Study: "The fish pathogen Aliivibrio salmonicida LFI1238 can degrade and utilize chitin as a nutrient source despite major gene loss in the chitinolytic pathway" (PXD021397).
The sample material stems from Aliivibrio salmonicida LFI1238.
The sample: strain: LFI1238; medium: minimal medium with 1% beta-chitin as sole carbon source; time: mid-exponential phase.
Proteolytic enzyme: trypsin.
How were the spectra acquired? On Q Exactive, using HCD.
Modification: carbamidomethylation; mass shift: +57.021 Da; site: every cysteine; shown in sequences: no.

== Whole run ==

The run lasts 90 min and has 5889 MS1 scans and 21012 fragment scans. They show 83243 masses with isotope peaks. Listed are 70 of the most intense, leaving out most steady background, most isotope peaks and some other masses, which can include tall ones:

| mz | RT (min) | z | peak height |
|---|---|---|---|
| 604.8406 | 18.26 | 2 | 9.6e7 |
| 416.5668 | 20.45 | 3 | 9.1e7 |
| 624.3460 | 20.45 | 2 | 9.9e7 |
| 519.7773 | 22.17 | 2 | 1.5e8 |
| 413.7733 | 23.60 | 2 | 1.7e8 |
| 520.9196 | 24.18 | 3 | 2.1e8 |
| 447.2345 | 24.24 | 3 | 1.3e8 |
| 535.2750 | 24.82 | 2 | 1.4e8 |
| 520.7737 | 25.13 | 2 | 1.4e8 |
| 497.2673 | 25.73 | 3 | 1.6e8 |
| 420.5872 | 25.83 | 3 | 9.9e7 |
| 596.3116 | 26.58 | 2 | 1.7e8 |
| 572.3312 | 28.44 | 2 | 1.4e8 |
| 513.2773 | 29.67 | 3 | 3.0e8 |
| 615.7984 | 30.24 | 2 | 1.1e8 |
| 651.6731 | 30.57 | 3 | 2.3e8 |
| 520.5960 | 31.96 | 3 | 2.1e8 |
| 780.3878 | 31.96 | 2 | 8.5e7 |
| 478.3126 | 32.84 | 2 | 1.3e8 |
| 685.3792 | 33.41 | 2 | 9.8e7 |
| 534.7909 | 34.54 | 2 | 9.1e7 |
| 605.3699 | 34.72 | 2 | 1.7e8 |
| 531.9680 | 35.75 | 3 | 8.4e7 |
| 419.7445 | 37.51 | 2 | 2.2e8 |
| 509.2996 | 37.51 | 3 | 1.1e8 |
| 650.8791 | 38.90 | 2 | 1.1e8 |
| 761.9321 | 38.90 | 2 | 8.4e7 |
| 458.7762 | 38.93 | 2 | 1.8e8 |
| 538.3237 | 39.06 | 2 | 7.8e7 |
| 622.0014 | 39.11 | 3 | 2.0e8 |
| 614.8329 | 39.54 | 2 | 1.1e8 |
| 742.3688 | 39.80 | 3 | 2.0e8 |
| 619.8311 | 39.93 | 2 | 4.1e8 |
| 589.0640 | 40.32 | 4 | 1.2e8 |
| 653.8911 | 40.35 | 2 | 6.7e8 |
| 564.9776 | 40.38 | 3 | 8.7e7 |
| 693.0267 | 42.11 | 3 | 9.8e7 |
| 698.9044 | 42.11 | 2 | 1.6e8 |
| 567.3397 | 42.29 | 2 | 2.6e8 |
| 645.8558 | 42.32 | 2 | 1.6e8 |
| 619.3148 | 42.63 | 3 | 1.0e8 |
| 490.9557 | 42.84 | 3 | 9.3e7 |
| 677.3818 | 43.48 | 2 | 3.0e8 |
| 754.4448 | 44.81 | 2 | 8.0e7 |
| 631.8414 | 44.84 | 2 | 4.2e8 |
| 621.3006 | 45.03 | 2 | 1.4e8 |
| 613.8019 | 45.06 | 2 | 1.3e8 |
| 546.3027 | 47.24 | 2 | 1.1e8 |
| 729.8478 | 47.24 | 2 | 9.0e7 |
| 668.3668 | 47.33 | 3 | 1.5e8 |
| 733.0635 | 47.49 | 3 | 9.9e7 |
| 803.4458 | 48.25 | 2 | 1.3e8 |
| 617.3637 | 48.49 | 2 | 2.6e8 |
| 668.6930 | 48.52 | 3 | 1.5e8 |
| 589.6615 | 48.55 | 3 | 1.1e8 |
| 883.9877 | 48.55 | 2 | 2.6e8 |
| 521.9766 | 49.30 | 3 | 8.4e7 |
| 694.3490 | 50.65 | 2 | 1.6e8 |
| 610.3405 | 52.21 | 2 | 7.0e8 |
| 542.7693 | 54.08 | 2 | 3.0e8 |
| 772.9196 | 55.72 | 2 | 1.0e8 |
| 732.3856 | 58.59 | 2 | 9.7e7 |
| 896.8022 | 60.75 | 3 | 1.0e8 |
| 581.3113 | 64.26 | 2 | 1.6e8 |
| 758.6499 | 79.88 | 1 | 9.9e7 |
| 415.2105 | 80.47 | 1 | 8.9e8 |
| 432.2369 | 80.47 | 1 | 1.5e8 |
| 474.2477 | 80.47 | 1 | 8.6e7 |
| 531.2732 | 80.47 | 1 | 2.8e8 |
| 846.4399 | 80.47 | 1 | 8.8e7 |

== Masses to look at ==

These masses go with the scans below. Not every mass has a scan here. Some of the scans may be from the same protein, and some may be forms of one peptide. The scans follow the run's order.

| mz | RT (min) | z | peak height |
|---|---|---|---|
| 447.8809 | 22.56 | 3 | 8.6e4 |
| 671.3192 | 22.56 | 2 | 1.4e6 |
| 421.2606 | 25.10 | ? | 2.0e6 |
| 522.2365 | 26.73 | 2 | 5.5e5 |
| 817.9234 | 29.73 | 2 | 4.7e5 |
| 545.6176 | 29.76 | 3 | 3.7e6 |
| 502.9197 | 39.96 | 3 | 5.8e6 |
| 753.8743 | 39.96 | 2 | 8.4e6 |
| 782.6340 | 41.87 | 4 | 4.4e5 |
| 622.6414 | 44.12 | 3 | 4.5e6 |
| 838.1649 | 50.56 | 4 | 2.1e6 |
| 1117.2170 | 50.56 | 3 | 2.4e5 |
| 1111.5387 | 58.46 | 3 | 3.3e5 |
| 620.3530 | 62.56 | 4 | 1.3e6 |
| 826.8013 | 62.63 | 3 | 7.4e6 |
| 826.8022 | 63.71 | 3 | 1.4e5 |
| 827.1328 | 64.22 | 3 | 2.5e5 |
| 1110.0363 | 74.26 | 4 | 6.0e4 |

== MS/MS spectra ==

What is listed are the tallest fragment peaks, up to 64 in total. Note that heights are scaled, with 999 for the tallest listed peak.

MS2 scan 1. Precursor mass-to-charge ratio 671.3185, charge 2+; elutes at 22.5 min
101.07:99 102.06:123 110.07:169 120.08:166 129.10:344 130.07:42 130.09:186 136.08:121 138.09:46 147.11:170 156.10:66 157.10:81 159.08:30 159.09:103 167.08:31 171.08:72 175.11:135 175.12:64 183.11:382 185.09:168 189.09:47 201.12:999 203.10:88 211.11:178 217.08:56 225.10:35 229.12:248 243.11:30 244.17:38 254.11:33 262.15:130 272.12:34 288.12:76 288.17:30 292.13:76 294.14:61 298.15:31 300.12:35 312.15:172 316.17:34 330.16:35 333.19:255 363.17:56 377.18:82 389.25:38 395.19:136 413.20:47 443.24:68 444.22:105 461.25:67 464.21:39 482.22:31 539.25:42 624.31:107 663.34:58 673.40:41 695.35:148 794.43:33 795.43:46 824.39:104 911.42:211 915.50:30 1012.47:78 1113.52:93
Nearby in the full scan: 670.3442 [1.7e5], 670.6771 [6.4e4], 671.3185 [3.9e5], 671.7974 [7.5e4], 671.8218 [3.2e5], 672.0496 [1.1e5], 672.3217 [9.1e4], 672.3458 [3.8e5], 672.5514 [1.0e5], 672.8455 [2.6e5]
Rank 1: EVTTSEAYQWK
Assignment confidence: 99%
Also possible: none in contention
From: Carbamoyl phosphate synthase small chain (carA, B6ENC9)
Fragment ions:
imm(Q) 101.07
a1 102.06
y1-H2O 129.10
y1-NH3 130.09
imm(Y) 136.08
y1 147.11
imm(W) 159.09
internal TS-H2O 171.08
internal TT-CO 175.11
internal TT-H2O 185.09
internal TS 189.09
a2 201.12
internal TT 203.10
b2-H2O 211.11
internal SE 217.08
b2 229.12
internal SEA 288.12
internal YQ 292.13
b3-H2O 312.15
y2-NH3 316.17
b3 330.16
y2 333.19
internal AYQ 363.17
b4-H2O 413.20
y3-H2O 443.24
y3-NH3 444.22
y3 461.25
y4 624.31
y5 695.35
y6 824.39
y7 911.42
y8 1012.47
y9 1113.52

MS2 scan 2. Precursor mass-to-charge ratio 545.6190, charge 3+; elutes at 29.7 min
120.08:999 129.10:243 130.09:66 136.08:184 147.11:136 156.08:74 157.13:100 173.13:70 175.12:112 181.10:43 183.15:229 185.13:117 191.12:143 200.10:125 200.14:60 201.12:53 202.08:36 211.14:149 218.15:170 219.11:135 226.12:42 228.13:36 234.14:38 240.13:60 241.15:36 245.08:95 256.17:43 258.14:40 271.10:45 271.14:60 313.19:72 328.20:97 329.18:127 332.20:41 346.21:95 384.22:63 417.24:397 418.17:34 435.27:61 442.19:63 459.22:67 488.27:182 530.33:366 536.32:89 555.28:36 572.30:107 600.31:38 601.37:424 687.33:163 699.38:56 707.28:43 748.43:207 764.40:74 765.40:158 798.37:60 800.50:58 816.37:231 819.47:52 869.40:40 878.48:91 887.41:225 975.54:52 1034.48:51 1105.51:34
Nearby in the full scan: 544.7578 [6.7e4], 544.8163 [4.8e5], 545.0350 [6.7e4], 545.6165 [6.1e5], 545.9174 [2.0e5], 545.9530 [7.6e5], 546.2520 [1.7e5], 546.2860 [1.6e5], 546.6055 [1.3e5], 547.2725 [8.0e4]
Rank 1: KESNLDEAFALAQAK
Assignment confidence: 99%
Also possible: none in contention
From: Carbamoyl phosphate synthase small chain (carA, B6ENC9)
Fragment ions:
imm(F) 120.08
y1-H2O 129.10
y1-NH3 130.09
y1 147.11
internal AL-CO 157.13
internal AL 185.13
internal AF-CO 191.12
internal AQ 200.10
y2-H2O 200.14
y2-NH3 201.12
internal SN 202.08
y2 218.15
internal AF 219.11
internal NL 228.13
b2-H2O 240.13
internal DE 245.08
internal ALA 256.17
b2 258.14
internal AQA 271.14
internal LAQ 313.19
y3-H2O 328.20
y3-NH3 329.18
internal FAL 332.20
y3 346.21
internal ALAQ 384.22
y4 417.24
b4-NH3 442.19
b4 459.22
y5 530.33
b5-NH3 555.28
b5 572.30
y6 601.37
b6 687.33
y7 748.43
b7-H2O 798.37
b7 816.37
y8 819.47
b8-H2O 869.40
b8 887.41
b9 1034.48
b10 1105.51

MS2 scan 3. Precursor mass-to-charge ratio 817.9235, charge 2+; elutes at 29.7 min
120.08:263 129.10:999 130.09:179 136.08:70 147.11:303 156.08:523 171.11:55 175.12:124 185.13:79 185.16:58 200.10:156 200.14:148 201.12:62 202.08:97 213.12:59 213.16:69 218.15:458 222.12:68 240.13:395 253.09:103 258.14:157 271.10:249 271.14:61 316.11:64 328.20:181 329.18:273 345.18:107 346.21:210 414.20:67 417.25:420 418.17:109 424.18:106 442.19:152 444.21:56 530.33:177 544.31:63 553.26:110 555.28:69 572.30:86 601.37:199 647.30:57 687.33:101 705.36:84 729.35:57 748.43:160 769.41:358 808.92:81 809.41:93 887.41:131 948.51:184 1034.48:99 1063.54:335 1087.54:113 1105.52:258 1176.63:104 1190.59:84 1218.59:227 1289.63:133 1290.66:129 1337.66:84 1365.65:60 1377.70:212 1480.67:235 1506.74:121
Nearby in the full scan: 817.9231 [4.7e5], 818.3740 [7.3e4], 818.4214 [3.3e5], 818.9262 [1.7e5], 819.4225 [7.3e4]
The same neutral mass as scan 2, at another charge and at about the same time. The peaks in common include scan 2's b10, y1, y2, y3, y4, y5, y6 and y7.
Rank 1: KESNLDEAFALAQAK
Assignment confidence: 99%
Also possible: none in contention
From: Carbamoyl phosphate synthase small chain (carA, B6ENC9)
Fragment ions:
imm(F) 120.08
y1-H2O 129.10
y1-NH3 130.09
y1 147.11
internal AL 185.13
internal AQ 200.10
y2-H2O 200.14
y2-NH3 201.12
internal SN 202.08
y2 218.15
b2-H2O 240.13
b2 258.14
internal AQA 271.14
internal DEA 316.11
y3-H2O 328.20
y3-NH3 329.18
b3 345.18
y3 346.21
y4 417.25
b4-NH3 442.19
b8(2+) 444.21
y5 530.33
a5 544.31
b10(2+) 553.26
b5-NH3 555.28
b5 572.30
y6 601.37
b6 687.33
y7 748.43
p-H2O(2+) 808.92
p-NH3(2+) 809.41
b8 887.41
y9 948.51
b9 1034.48
y10 1063.54
b10 1105.52
y11 1176.63
b11 1218.59
b12 1289.63
y12 1290.66
y13 1377.70
y14 1506.74

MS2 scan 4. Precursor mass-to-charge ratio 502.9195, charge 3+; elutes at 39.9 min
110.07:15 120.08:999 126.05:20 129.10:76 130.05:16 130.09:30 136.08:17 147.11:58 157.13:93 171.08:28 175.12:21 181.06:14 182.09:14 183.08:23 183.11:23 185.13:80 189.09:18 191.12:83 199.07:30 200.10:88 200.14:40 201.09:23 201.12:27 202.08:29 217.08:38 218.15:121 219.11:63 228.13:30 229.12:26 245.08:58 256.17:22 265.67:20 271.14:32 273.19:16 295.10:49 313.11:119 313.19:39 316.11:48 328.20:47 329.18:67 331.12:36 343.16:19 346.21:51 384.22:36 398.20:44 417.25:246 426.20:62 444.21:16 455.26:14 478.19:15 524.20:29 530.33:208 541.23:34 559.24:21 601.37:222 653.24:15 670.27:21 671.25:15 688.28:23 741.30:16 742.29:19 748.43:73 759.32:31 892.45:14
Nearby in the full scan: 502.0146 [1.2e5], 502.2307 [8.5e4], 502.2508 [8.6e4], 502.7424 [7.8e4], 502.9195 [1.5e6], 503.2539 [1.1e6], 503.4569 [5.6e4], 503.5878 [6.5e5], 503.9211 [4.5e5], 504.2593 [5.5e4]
Relative to scan 3, this peptide measures about 128.10 Da lighter. Shared peaks include that scan's y1, y2, y3, y4, y5, y6 and y7. Moved by the same mass: that scan's b3 to 217.08 (b2 here), b5 to 444.21 (b4 here), b6 to 559.24 (b5 here), b8 to 759.32 (b7 here).
Rank 1: ESNLDEAFALAQAK
Assignment confidence: 99%
Also possible: none in contention
From: Carbamoyl phosphate synthase small chain (carA, B6ENC9)
Fragment ions:
imm(F) 120.08
y1-H2O 129.10
y1-NH3 130.09
y1 147.11
internal AL-CO 157.13
internal EA-H2O 183.08
internal AL 185.13
a2 189.09
internal AF-CO 191.12
b2-H2O 199.07
internal AQ 200.10
y2-H2O 200.14
internal EA 201.09
y2-NH3 201.12
internal SN 202.08
b2 217.08
y2 218.15
internal AF 219.11
internal NL 228.13
internal LD 229.12
internal DE 245.08
internal ALA 256.17
y5(2+) 265.67
internal AQA 271.14
b3-H2O 313.11
internal LAQ 313.19
internal DEA 316.11
y3-H2O 328.20
y3-NH3 329.18
b3 331.12
internal NLD 343.16
y3 346.21
internal ALAQ 384.22
y4 417.25
b4-H2O 426.20
b4 444.21
y5 530.33
b5-H2O 541.23
b5 559.24
y6 601.37
b6-H2O 670.27
b6-NH3 671.25
b6 688.28
b7-H2O 741.30
b7-NH3 742.29
y7 748.43
b7 759.32

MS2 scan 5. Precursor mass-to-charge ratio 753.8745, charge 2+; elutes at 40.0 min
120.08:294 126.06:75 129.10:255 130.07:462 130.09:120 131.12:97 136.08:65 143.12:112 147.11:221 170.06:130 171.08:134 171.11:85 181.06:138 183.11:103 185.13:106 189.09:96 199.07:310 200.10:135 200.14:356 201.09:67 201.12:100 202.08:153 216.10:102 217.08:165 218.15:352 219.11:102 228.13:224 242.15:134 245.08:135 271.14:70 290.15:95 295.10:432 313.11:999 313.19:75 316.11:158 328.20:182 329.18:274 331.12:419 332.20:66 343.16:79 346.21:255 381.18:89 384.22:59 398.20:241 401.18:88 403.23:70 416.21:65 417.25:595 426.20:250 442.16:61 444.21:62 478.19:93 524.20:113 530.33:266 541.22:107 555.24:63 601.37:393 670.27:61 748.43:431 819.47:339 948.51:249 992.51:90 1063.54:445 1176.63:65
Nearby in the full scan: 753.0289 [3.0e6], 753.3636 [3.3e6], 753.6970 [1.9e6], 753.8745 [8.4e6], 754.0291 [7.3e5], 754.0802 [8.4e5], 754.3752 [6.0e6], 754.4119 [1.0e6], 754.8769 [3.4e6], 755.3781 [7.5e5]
Same neutral mass as scan 4, at another charge and at about the same time. Shared peaks include that scan's b4, y1, y2, y3, y4, y5, y6 and y7.
Rank 1: ESNLDEAFALAQAK
Assignment confidence: 99%
Also possible: none in contention
From: Carbamoyl phosphate synthase small chain (carA, B6ENC9)
Fragment ions:
imm(F) 120.08
y1-H2O 129.10
y1-NH3 130.09
y1 147.11
internal AL 185.13
a2 189.09
b2-H2O 199.07
internal AQ 200.10
y2-H2O 200.14
internal EA 201.09
y2-NH3 201.12
internal SN 202.08
b2 217.08
y2 218.15
internal AF 219.11
internal NL 228.13
internal DE 245.08
internal AQA 271.14
internal AFA 290.15
b3-H2O 313.11
internal LAQ 313.19
internal DEA 316.11
y3-H2O 328.20
y3-NH3 329.18
b3 331.12
internal FAL 332.20
internal NLD 343.16
y3 346.21
internal ALAQ 384.22
internal AFAL 403.23
a4 416.21
y4 417.25
b4-H2O 426.20
b4 444.21
y5 530.33
b5-H2O 541.22
y6 601.37
b6-H2O 670.27
y7 748.43
y8 819.47
y9 948.51
y10 1063.54
y11 1176.63

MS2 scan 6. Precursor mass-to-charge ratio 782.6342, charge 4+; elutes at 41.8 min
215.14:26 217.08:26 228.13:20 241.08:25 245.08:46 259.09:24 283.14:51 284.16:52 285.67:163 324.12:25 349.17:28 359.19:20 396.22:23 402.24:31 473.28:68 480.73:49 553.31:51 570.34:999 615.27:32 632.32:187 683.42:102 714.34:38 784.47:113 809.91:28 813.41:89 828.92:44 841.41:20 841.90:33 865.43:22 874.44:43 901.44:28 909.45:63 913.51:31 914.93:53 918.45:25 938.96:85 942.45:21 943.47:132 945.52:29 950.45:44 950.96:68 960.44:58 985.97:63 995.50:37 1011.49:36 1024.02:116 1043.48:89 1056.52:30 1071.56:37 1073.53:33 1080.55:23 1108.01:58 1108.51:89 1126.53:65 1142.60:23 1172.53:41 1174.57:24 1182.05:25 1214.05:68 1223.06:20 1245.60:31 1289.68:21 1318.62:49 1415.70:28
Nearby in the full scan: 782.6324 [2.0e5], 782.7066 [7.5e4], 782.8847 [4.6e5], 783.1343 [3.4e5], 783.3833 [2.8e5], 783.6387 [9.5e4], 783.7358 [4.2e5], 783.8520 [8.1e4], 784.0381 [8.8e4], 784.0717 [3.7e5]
Rank 1: DLDRDVVM[+15.9949]ITAQNHGFAADEETLPANLR
Assignment confidence: 99%
Also possible: none in contention
From: Carbamoyl phosphate synthase small chain (carA, B6ENC9)
Fragment ions:
internal IT 215.14
internal DE-CO 217.08
internal NL 228.13
internal EE-H2O 241.08
internal DE 245.08
internal EE 259.09
internal PAN 283.14
y5(2+) 285.67
internal LPAN 396.22
y3 402.24
y4 473.28
b8(2+) 480.73
y5-NH3 553.31
y5 570.34
b5 615.27
y6 683.42
b6 714.34
y7 784.47
b7 813.41
b15(2+) 841.41
b15(2+)+i 841.90
y8 913.51
b16(2+) 914.93
b17(2+) 950.45
b17(2+)+i 950.96
b8 960.44
b18(2+) 985.97
b19(2+) 1043.48
b9 1073.53
b20(2+) 1108.01
b20(2+)+i 1108.51
b21(2+) 1172.53
b10 1174.57
b22-H2O(2+) 1214.05
b22(2+) 1223.06
b11 1245.60
Looks chimeric with: TSLGLEETDLFAKPVDPSVSDK (3+, m/z 783.40): y3 349.17, b4 359.19, y6 632.32, y9 943.47, y10 1071.56, y11 1142.60, y12 1289.68

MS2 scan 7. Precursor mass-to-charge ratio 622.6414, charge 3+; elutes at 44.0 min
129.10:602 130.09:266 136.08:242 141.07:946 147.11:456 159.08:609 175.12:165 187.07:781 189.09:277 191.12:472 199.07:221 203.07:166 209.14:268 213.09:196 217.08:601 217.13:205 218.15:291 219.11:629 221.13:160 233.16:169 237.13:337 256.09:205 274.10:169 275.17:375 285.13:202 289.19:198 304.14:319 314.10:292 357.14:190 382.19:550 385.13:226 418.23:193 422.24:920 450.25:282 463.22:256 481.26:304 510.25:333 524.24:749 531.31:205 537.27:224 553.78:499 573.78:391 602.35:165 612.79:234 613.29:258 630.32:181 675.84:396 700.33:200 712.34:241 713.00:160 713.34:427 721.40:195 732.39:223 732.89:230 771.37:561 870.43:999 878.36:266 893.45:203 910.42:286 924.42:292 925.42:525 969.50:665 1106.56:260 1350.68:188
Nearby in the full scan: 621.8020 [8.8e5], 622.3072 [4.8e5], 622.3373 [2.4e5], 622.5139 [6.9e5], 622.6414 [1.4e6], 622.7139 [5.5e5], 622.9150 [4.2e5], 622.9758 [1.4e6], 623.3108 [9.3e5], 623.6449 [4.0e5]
Rank 1: ADSELPFHVVAYDFGAK
Assignment confidence: 99%
Also possible: none in contention
From: Carbamoyl phosphate synthase small chain (carA, B6ENC9)
Fragment ions:
y1-H2O 129.10
y1-NH3 130.09
imm(Y) 136.08
y1 147.11
a2 159.08
b2 187.07
internal SE-CO 189.09
internal SE-H2O 199.07
internal DS 203.07
internal HV-CO 209.14
internal SE 217.08
y2 218.15
internal HV 237.13
b3-H2O 256.09
b3 274.10
y3 275.17
internal FH 285.13
internal PFH 382.19
b4-H2O 385.13
y4 422.24
internal PFHV 481.26
y5 537.27
y10(2+) 553.78
y12(2+) 675.84
y6 700.33
y13(2+) 732.39
y13(2+)+i 732.89
y7 771.37
y8 870.43
y9 969.50
y10 1106.56
y12 1350.68

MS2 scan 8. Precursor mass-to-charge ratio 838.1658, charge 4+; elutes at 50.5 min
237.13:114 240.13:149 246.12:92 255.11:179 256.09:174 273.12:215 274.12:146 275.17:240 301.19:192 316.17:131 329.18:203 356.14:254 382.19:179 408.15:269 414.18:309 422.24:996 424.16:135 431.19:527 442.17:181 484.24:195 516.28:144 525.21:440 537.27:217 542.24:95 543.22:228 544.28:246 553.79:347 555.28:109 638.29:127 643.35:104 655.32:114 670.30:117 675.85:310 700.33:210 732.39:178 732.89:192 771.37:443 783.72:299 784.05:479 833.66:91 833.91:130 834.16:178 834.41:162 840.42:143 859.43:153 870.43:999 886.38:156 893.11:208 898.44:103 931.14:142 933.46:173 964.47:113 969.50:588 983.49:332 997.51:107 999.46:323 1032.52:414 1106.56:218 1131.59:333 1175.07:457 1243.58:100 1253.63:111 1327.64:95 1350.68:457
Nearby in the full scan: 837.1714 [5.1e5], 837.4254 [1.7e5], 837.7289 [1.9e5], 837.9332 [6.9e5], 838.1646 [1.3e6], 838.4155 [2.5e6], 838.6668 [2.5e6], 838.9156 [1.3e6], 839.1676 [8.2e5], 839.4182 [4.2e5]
Against scan 7, this peptide measures about 1483.73 Da heavier. The peaks in common include that scan's y7, y8, y9, y10, y10(2+), y12, y12(2+) and y13(2+).
Rank 1: QGSWTLTGGLPEEKADSELPFHVVAYDFGAK
Assignment confidence: 99%
Also possible: none in contention
From: Carbamoyl phosphate synthase small chain (carA, B6ENC9)
Fragment ions:
internal HV 237.13
internal SW-CO 246.12
b3-H2O 255.11
b3-NH3 256.09
b3 273.12
internal SW 274.12
y3 275.17
internal EKA 329.18
internal PEE 356.14
internal PFH 382.19
y4 422.24
b4-NH3 442.17
internal PEEK 484.24
y5 537.27
b5-H2O 542.24
b5-NH3 543.22
y10(2+) 553.79
internal PEEKA 555.28
b6-H2O 655.32
internal PEEKAD 670.30
y12(2+) 675.85
y6 700.33
y13(2+) 732.39
y13(2+)+i 732.89
y7 771.37
y21(3+) 783.72
y21(3+)+i 784.05
p-H2O(4+) 833.66
p-NH3(4+) 833.91
p-NH3(4+)+i 834.16
p-NH3(4+)+2i 834.41
y15(2+) 840.42
y24(3+) 859.43
y8 870.43
y25(3+) 893.11
y17(2+) 933.46
y9 969.50
b10-H2O 983.49
y18(2+) 997.51
y10 1106.56
y21(2+) 1175.07
y11 1253.63
y12 1350.68
Looks chimeric with: PAFDIVSEVDNVELK (2+, m/z 837.93): b3 316.17, b4 431.19, b5 544.28, b6 643.35, y9 1032.52, y10 1131.59

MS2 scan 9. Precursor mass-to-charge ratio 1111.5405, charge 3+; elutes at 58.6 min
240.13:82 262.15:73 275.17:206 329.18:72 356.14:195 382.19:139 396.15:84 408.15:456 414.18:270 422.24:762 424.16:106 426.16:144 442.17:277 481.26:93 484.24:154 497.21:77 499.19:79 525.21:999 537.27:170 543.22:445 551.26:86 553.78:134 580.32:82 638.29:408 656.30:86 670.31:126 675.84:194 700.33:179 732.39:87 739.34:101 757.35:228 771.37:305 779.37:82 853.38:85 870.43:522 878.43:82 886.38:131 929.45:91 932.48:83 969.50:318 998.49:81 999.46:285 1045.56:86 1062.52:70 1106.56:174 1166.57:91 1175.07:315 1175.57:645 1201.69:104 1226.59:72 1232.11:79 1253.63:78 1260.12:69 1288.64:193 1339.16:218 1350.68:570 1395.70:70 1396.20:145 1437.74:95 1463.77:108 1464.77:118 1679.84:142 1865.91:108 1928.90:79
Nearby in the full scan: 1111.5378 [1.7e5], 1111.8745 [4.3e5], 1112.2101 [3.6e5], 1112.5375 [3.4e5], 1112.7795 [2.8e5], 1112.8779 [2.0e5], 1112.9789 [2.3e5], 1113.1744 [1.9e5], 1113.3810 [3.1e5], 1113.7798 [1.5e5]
Against scan 8, this peptide measures about 17.03 Da lighter. Shared peaks include that scan's y9, y10, y10(2+), y11, y12, y12(2+), y13(2+) and y21(2+).
Rank 1: [-17.0265]-QGSWTLTGGLPEEKADSELPFHVVAYDFGAK
Assignment confidence: 99%
Also possible: none in contention
From: Carbamoyl phosphate synthase small chain (carA, B6ENC9)
Fragment ions:
y3 275.17
internal EKA 329.18
internal PEE 356.14
internal PFH 382.19
a4 414.18
y4 422.24
b4-H2O 424.16
b4 442.17
internal PFHV 481.26
internal PEEK 484.24
b5-H2O 525.21
y5 537.27
b5 543.22
y10(2+) 553.78
internal PFHVV 580.32
b6-H2O 638.29
b6 656.30
internal PEEKAD 670.31
y12(2+) 675.84
y6 700.33
y13(2+) 732.39
b7-H2O 739.34
b7 757.35
y7 771.37
b9-H2O 853.38
y8 870.43
y9 969.50
y10 1106.56
y21(2+) 1175.07
y21(2+)+i 1175.57
y11 1253.63
y23(2+) 1260.12
y24(2+) 1288.64
y25(2+) 1339.16
y12 1350.68
y26(2+) 1395.70
y26(2+)+i 1396.20
y13 1463.77
y13+i 1464.77
y15 1679.84
y17 1865.91

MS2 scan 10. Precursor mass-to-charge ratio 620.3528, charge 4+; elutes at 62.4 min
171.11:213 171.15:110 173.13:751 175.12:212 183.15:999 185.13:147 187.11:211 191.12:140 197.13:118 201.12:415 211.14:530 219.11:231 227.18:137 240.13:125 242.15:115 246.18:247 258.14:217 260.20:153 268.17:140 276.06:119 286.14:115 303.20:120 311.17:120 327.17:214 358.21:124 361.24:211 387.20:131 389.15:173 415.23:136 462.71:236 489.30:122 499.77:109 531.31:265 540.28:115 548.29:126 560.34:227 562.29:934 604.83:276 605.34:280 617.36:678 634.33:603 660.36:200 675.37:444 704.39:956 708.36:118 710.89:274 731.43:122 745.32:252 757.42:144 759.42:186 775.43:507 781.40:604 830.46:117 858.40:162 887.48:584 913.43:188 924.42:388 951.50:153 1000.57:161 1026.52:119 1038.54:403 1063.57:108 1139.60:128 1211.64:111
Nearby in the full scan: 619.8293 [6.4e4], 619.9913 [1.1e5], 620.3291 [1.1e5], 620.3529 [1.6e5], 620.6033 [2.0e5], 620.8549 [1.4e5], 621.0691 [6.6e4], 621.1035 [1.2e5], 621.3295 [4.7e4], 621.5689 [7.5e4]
Rank 1: GLPIFGICLGHQILALASGAQTIK
Assignment confidence: 90%
Also possible: none in contention
From: Carbamoyl phosphate synthase small chain (carA, B6ENC9)
Fragment ions:
b2 171.11
y2 260.20
b3 268.17
internal PIF 358.21
y3 361.24
internal PIFG 415.23
y4 489.30
y5 560.34
y6 617.36
y7 704.39
y8-H2O 757.42
y8 775.43
Looks chimeric with: CDLIADGIIGAVEEVGVK (3+, m/z 619.99): y2 246.18, b2 276.06, y3 303.20, b3 389.15, y5 531.31, y6 660.36, b7 745.32, y7 759.42, y8 830.46, y9 887.48, y10 1000.57

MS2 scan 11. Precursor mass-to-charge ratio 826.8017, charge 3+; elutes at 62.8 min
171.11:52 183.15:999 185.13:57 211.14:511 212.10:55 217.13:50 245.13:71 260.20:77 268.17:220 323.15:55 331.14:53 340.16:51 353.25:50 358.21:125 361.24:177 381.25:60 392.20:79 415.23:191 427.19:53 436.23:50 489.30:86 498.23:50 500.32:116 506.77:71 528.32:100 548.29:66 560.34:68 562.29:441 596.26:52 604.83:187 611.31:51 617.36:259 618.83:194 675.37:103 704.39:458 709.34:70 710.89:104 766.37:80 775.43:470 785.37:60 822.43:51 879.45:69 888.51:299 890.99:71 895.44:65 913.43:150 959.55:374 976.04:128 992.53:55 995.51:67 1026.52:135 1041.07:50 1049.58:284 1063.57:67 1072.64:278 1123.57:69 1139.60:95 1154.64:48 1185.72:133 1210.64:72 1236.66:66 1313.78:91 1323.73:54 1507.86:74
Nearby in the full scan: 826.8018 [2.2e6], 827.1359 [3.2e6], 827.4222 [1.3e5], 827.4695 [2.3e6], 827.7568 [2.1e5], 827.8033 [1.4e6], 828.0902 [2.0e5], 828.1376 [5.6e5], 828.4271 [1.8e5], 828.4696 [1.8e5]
Same neutral mass as scan 10, at another charge and at about the same time. The peaks in common include scan 10's b3, y2, y3, y4, y5, y6, y7 and y8.
Rank 1: GLPIFGICLGHQILALASGAQTIK
Assignment confidence: 99%
Also possible: none in contention
From: Carbamoyl phosphate synthase small chain (carA, B6ENC9)
Fragment ions:
b2 171.11
internal LP-CO 183.15
internal LA 185.13
internal LP 211.14
y2 260.20
b3 268.17
internal GHQ 323.15
internal GIC 331.14
a4 353.25
internal PIF 358.21
y3 361.24
b4 381.25
internal PIFG 415.23
internal LGHQ 436.23
y4 489.30
a5 500.32
b5 528.32
y5 560.34
y6 617.36
y7 704.39
y8 775.43
y9 888.51
y17(2+) 890.99
y10 959.55
y19(2+) 976.04
y20-NH3(2+) 1041.07
y20(2+) 1049.58
y11 1072.64
y22(2+) 1154.64
y12 1185.72
y13 1313.78
y15 1507.86

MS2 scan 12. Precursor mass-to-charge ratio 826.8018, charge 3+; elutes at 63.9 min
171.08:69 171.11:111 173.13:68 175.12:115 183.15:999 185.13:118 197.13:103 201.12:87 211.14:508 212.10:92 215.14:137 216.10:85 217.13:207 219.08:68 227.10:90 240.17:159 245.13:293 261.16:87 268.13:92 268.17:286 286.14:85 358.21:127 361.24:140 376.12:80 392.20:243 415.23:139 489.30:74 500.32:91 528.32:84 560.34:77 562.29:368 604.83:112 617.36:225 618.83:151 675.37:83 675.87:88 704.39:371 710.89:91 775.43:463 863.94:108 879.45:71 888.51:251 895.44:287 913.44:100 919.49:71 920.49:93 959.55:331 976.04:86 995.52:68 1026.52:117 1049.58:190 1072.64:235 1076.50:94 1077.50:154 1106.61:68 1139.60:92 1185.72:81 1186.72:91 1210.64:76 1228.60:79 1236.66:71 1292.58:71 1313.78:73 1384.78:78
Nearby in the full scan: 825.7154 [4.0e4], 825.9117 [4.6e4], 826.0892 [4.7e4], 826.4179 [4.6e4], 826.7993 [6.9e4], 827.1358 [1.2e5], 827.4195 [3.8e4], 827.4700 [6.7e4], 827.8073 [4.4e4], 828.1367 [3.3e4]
Same precursor as scan 11. The peaks in common include scan 11's y8, y9, y10, y11, y12, y13, y19(2+) and y20(2+).
Rank 1: GLPIFGICLGHQILALASGAQTIK
Assignment confidence: 99%
Also possible: none in contention
From: Carbamoyl phosphate synthase small chain (carA, B6ENC9)
Fragment ions:
b2 171.11
internal ASG 216.10
a3 240.17
b3 268.17
internal PIF 358.21
y3 361.24
internal PIFG 415.23
y4 489.30
a5 500.32
b5 528.32
y5 560.34
y6 617.36
y7 704.39
y8 775.43
y9 888.51
y10 959.55
y19(2+) 976.04
y20(2+) 1049.58
y11 1072.64
y12 1185.72
y12+i 1186.72
y13 1313.78

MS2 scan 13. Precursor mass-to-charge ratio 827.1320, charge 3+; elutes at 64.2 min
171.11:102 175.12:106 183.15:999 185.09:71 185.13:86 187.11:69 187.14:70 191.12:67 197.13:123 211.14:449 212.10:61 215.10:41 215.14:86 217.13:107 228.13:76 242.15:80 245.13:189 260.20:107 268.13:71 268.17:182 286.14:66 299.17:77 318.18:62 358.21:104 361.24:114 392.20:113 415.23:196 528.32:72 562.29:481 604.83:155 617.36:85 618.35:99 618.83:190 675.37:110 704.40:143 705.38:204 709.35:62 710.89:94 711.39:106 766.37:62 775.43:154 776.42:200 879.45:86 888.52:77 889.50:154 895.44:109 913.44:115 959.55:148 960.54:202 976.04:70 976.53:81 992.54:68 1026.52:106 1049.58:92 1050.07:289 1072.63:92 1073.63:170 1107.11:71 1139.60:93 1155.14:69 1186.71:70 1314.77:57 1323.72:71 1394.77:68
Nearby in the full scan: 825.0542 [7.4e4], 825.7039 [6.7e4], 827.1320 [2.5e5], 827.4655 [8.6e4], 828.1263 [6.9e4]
Compared with scan 12, this peptide measures about 0.99 Da heavier. Recurring here: that scan's b2, b3, b5 and y3. Moved by the same mass: scan 12's y6 to 618.35, y7 to 705.38, y8 to 776.42, y9 to 889.50, y10 to 960.54.
Rank 1: GLPIFGICLGHQILALASGAQ[+0.9840]TIK
Assignment confidence: 65%
Also possible: GLPIFGICLGHQ[+0.9840]ILALASGAQTIK 15%
From: Carbamoyl phosphate synthase small chain (carA, B6ENC9), if the peptide is right
Fragment ions, assuming the first:
b2 171.11
y2 260.20
b3 268.17
internal IFG 318.18
internal PIF 358.21
y3 361.24
internal PIFG 415.23
b5 528.32
y6 618.35
y7 705.38
y8 776.42
y9 889.50
y10 960.54
y19(2+) 976.53
y20(2+) 1050.07
y11 1073.63
y22(2+) 1155.14
y12 1186.71
y13 1314.77

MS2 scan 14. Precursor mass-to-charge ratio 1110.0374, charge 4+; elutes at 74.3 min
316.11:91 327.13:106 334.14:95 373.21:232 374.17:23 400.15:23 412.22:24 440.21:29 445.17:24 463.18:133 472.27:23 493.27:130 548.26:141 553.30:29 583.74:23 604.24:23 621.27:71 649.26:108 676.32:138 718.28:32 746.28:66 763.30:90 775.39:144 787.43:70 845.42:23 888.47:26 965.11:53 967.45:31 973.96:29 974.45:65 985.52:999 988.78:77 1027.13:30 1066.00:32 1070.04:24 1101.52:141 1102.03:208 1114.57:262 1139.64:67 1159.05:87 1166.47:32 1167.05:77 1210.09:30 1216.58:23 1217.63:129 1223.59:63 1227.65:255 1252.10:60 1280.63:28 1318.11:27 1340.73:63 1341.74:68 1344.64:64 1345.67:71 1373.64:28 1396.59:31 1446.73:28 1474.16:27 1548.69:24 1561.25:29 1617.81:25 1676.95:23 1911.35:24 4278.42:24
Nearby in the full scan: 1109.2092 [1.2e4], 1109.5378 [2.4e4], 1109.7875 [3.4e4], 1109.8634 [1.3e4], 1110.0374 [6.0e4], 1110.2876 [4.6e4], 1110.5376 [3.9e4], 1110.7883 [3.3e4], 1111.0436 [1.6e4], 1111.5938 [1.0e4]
Rank 1: no confident match

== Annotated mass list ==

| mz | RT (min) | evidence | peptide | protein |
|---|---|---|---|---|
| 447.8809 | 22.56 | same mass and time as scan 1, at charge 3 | EVTTSEAYQWK | carA |
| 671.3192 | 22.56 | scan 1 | EVTTSEAYQWK | carA |
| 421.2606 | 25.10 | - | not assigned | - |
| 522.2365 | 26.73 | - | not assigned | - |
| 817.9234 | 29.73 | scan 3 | KESNLDEAFALAQAK | carA |
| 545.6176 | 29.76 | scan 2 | KESNLDEAFALAQAK | carA |
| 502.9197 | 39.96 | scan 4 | ESNLDEAFALAQAK | carA |
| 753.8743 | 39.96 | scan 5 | ESNLDEAFALAQAK | carA |
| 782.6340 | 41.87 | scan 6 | DLDRDVVM[+15.9949]ITAQNHGFAADEETLPANLR | carA |
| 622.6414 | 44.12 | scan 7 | ADSELPFHVVAYDFGAK | carA |
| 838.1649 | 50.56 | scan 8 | QGSWTLTGGLPEEKADSELPFHVVAYDFGAK | carA |
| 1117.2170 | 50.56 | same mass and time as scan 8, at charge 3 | QGSWTLTGGLPEEKADSELPFHVVAYDFGAK | carA |
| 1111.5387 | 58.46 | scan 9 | [-17.0265]-QGSWTLTGGLPEEKADSELPFHVVAYDFGAK | carA |
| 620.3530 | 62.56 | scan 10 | GLPIFGICLGHQILALASGAQTIK | carA |
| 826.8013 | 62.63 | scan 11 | GLPIFGICLGHQILALASGAQTIK | carA |
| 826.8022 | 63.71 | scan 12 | GLPIFGICLGHQILALASGAQTIK | carA |
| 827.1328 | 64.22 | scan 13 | GLPIFGICLGHQILALASGAQ[+0.9840]TIK (uncertain) | carA, if the peptide is right |
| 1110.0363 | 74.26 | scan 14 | not assigned | - |

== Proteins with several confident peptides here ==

- Scans 1, 2, 3, 4, 5, 6, 7, 8, 9, 10, 11 and 12: 7 peptides of Carbamoyl phosphate synthase small chain (carA, B6ENC9). These scans cover residues 139-153, 166-207, 267-290 and 304-331 of its 384 residues. Scan 13 may belong here too.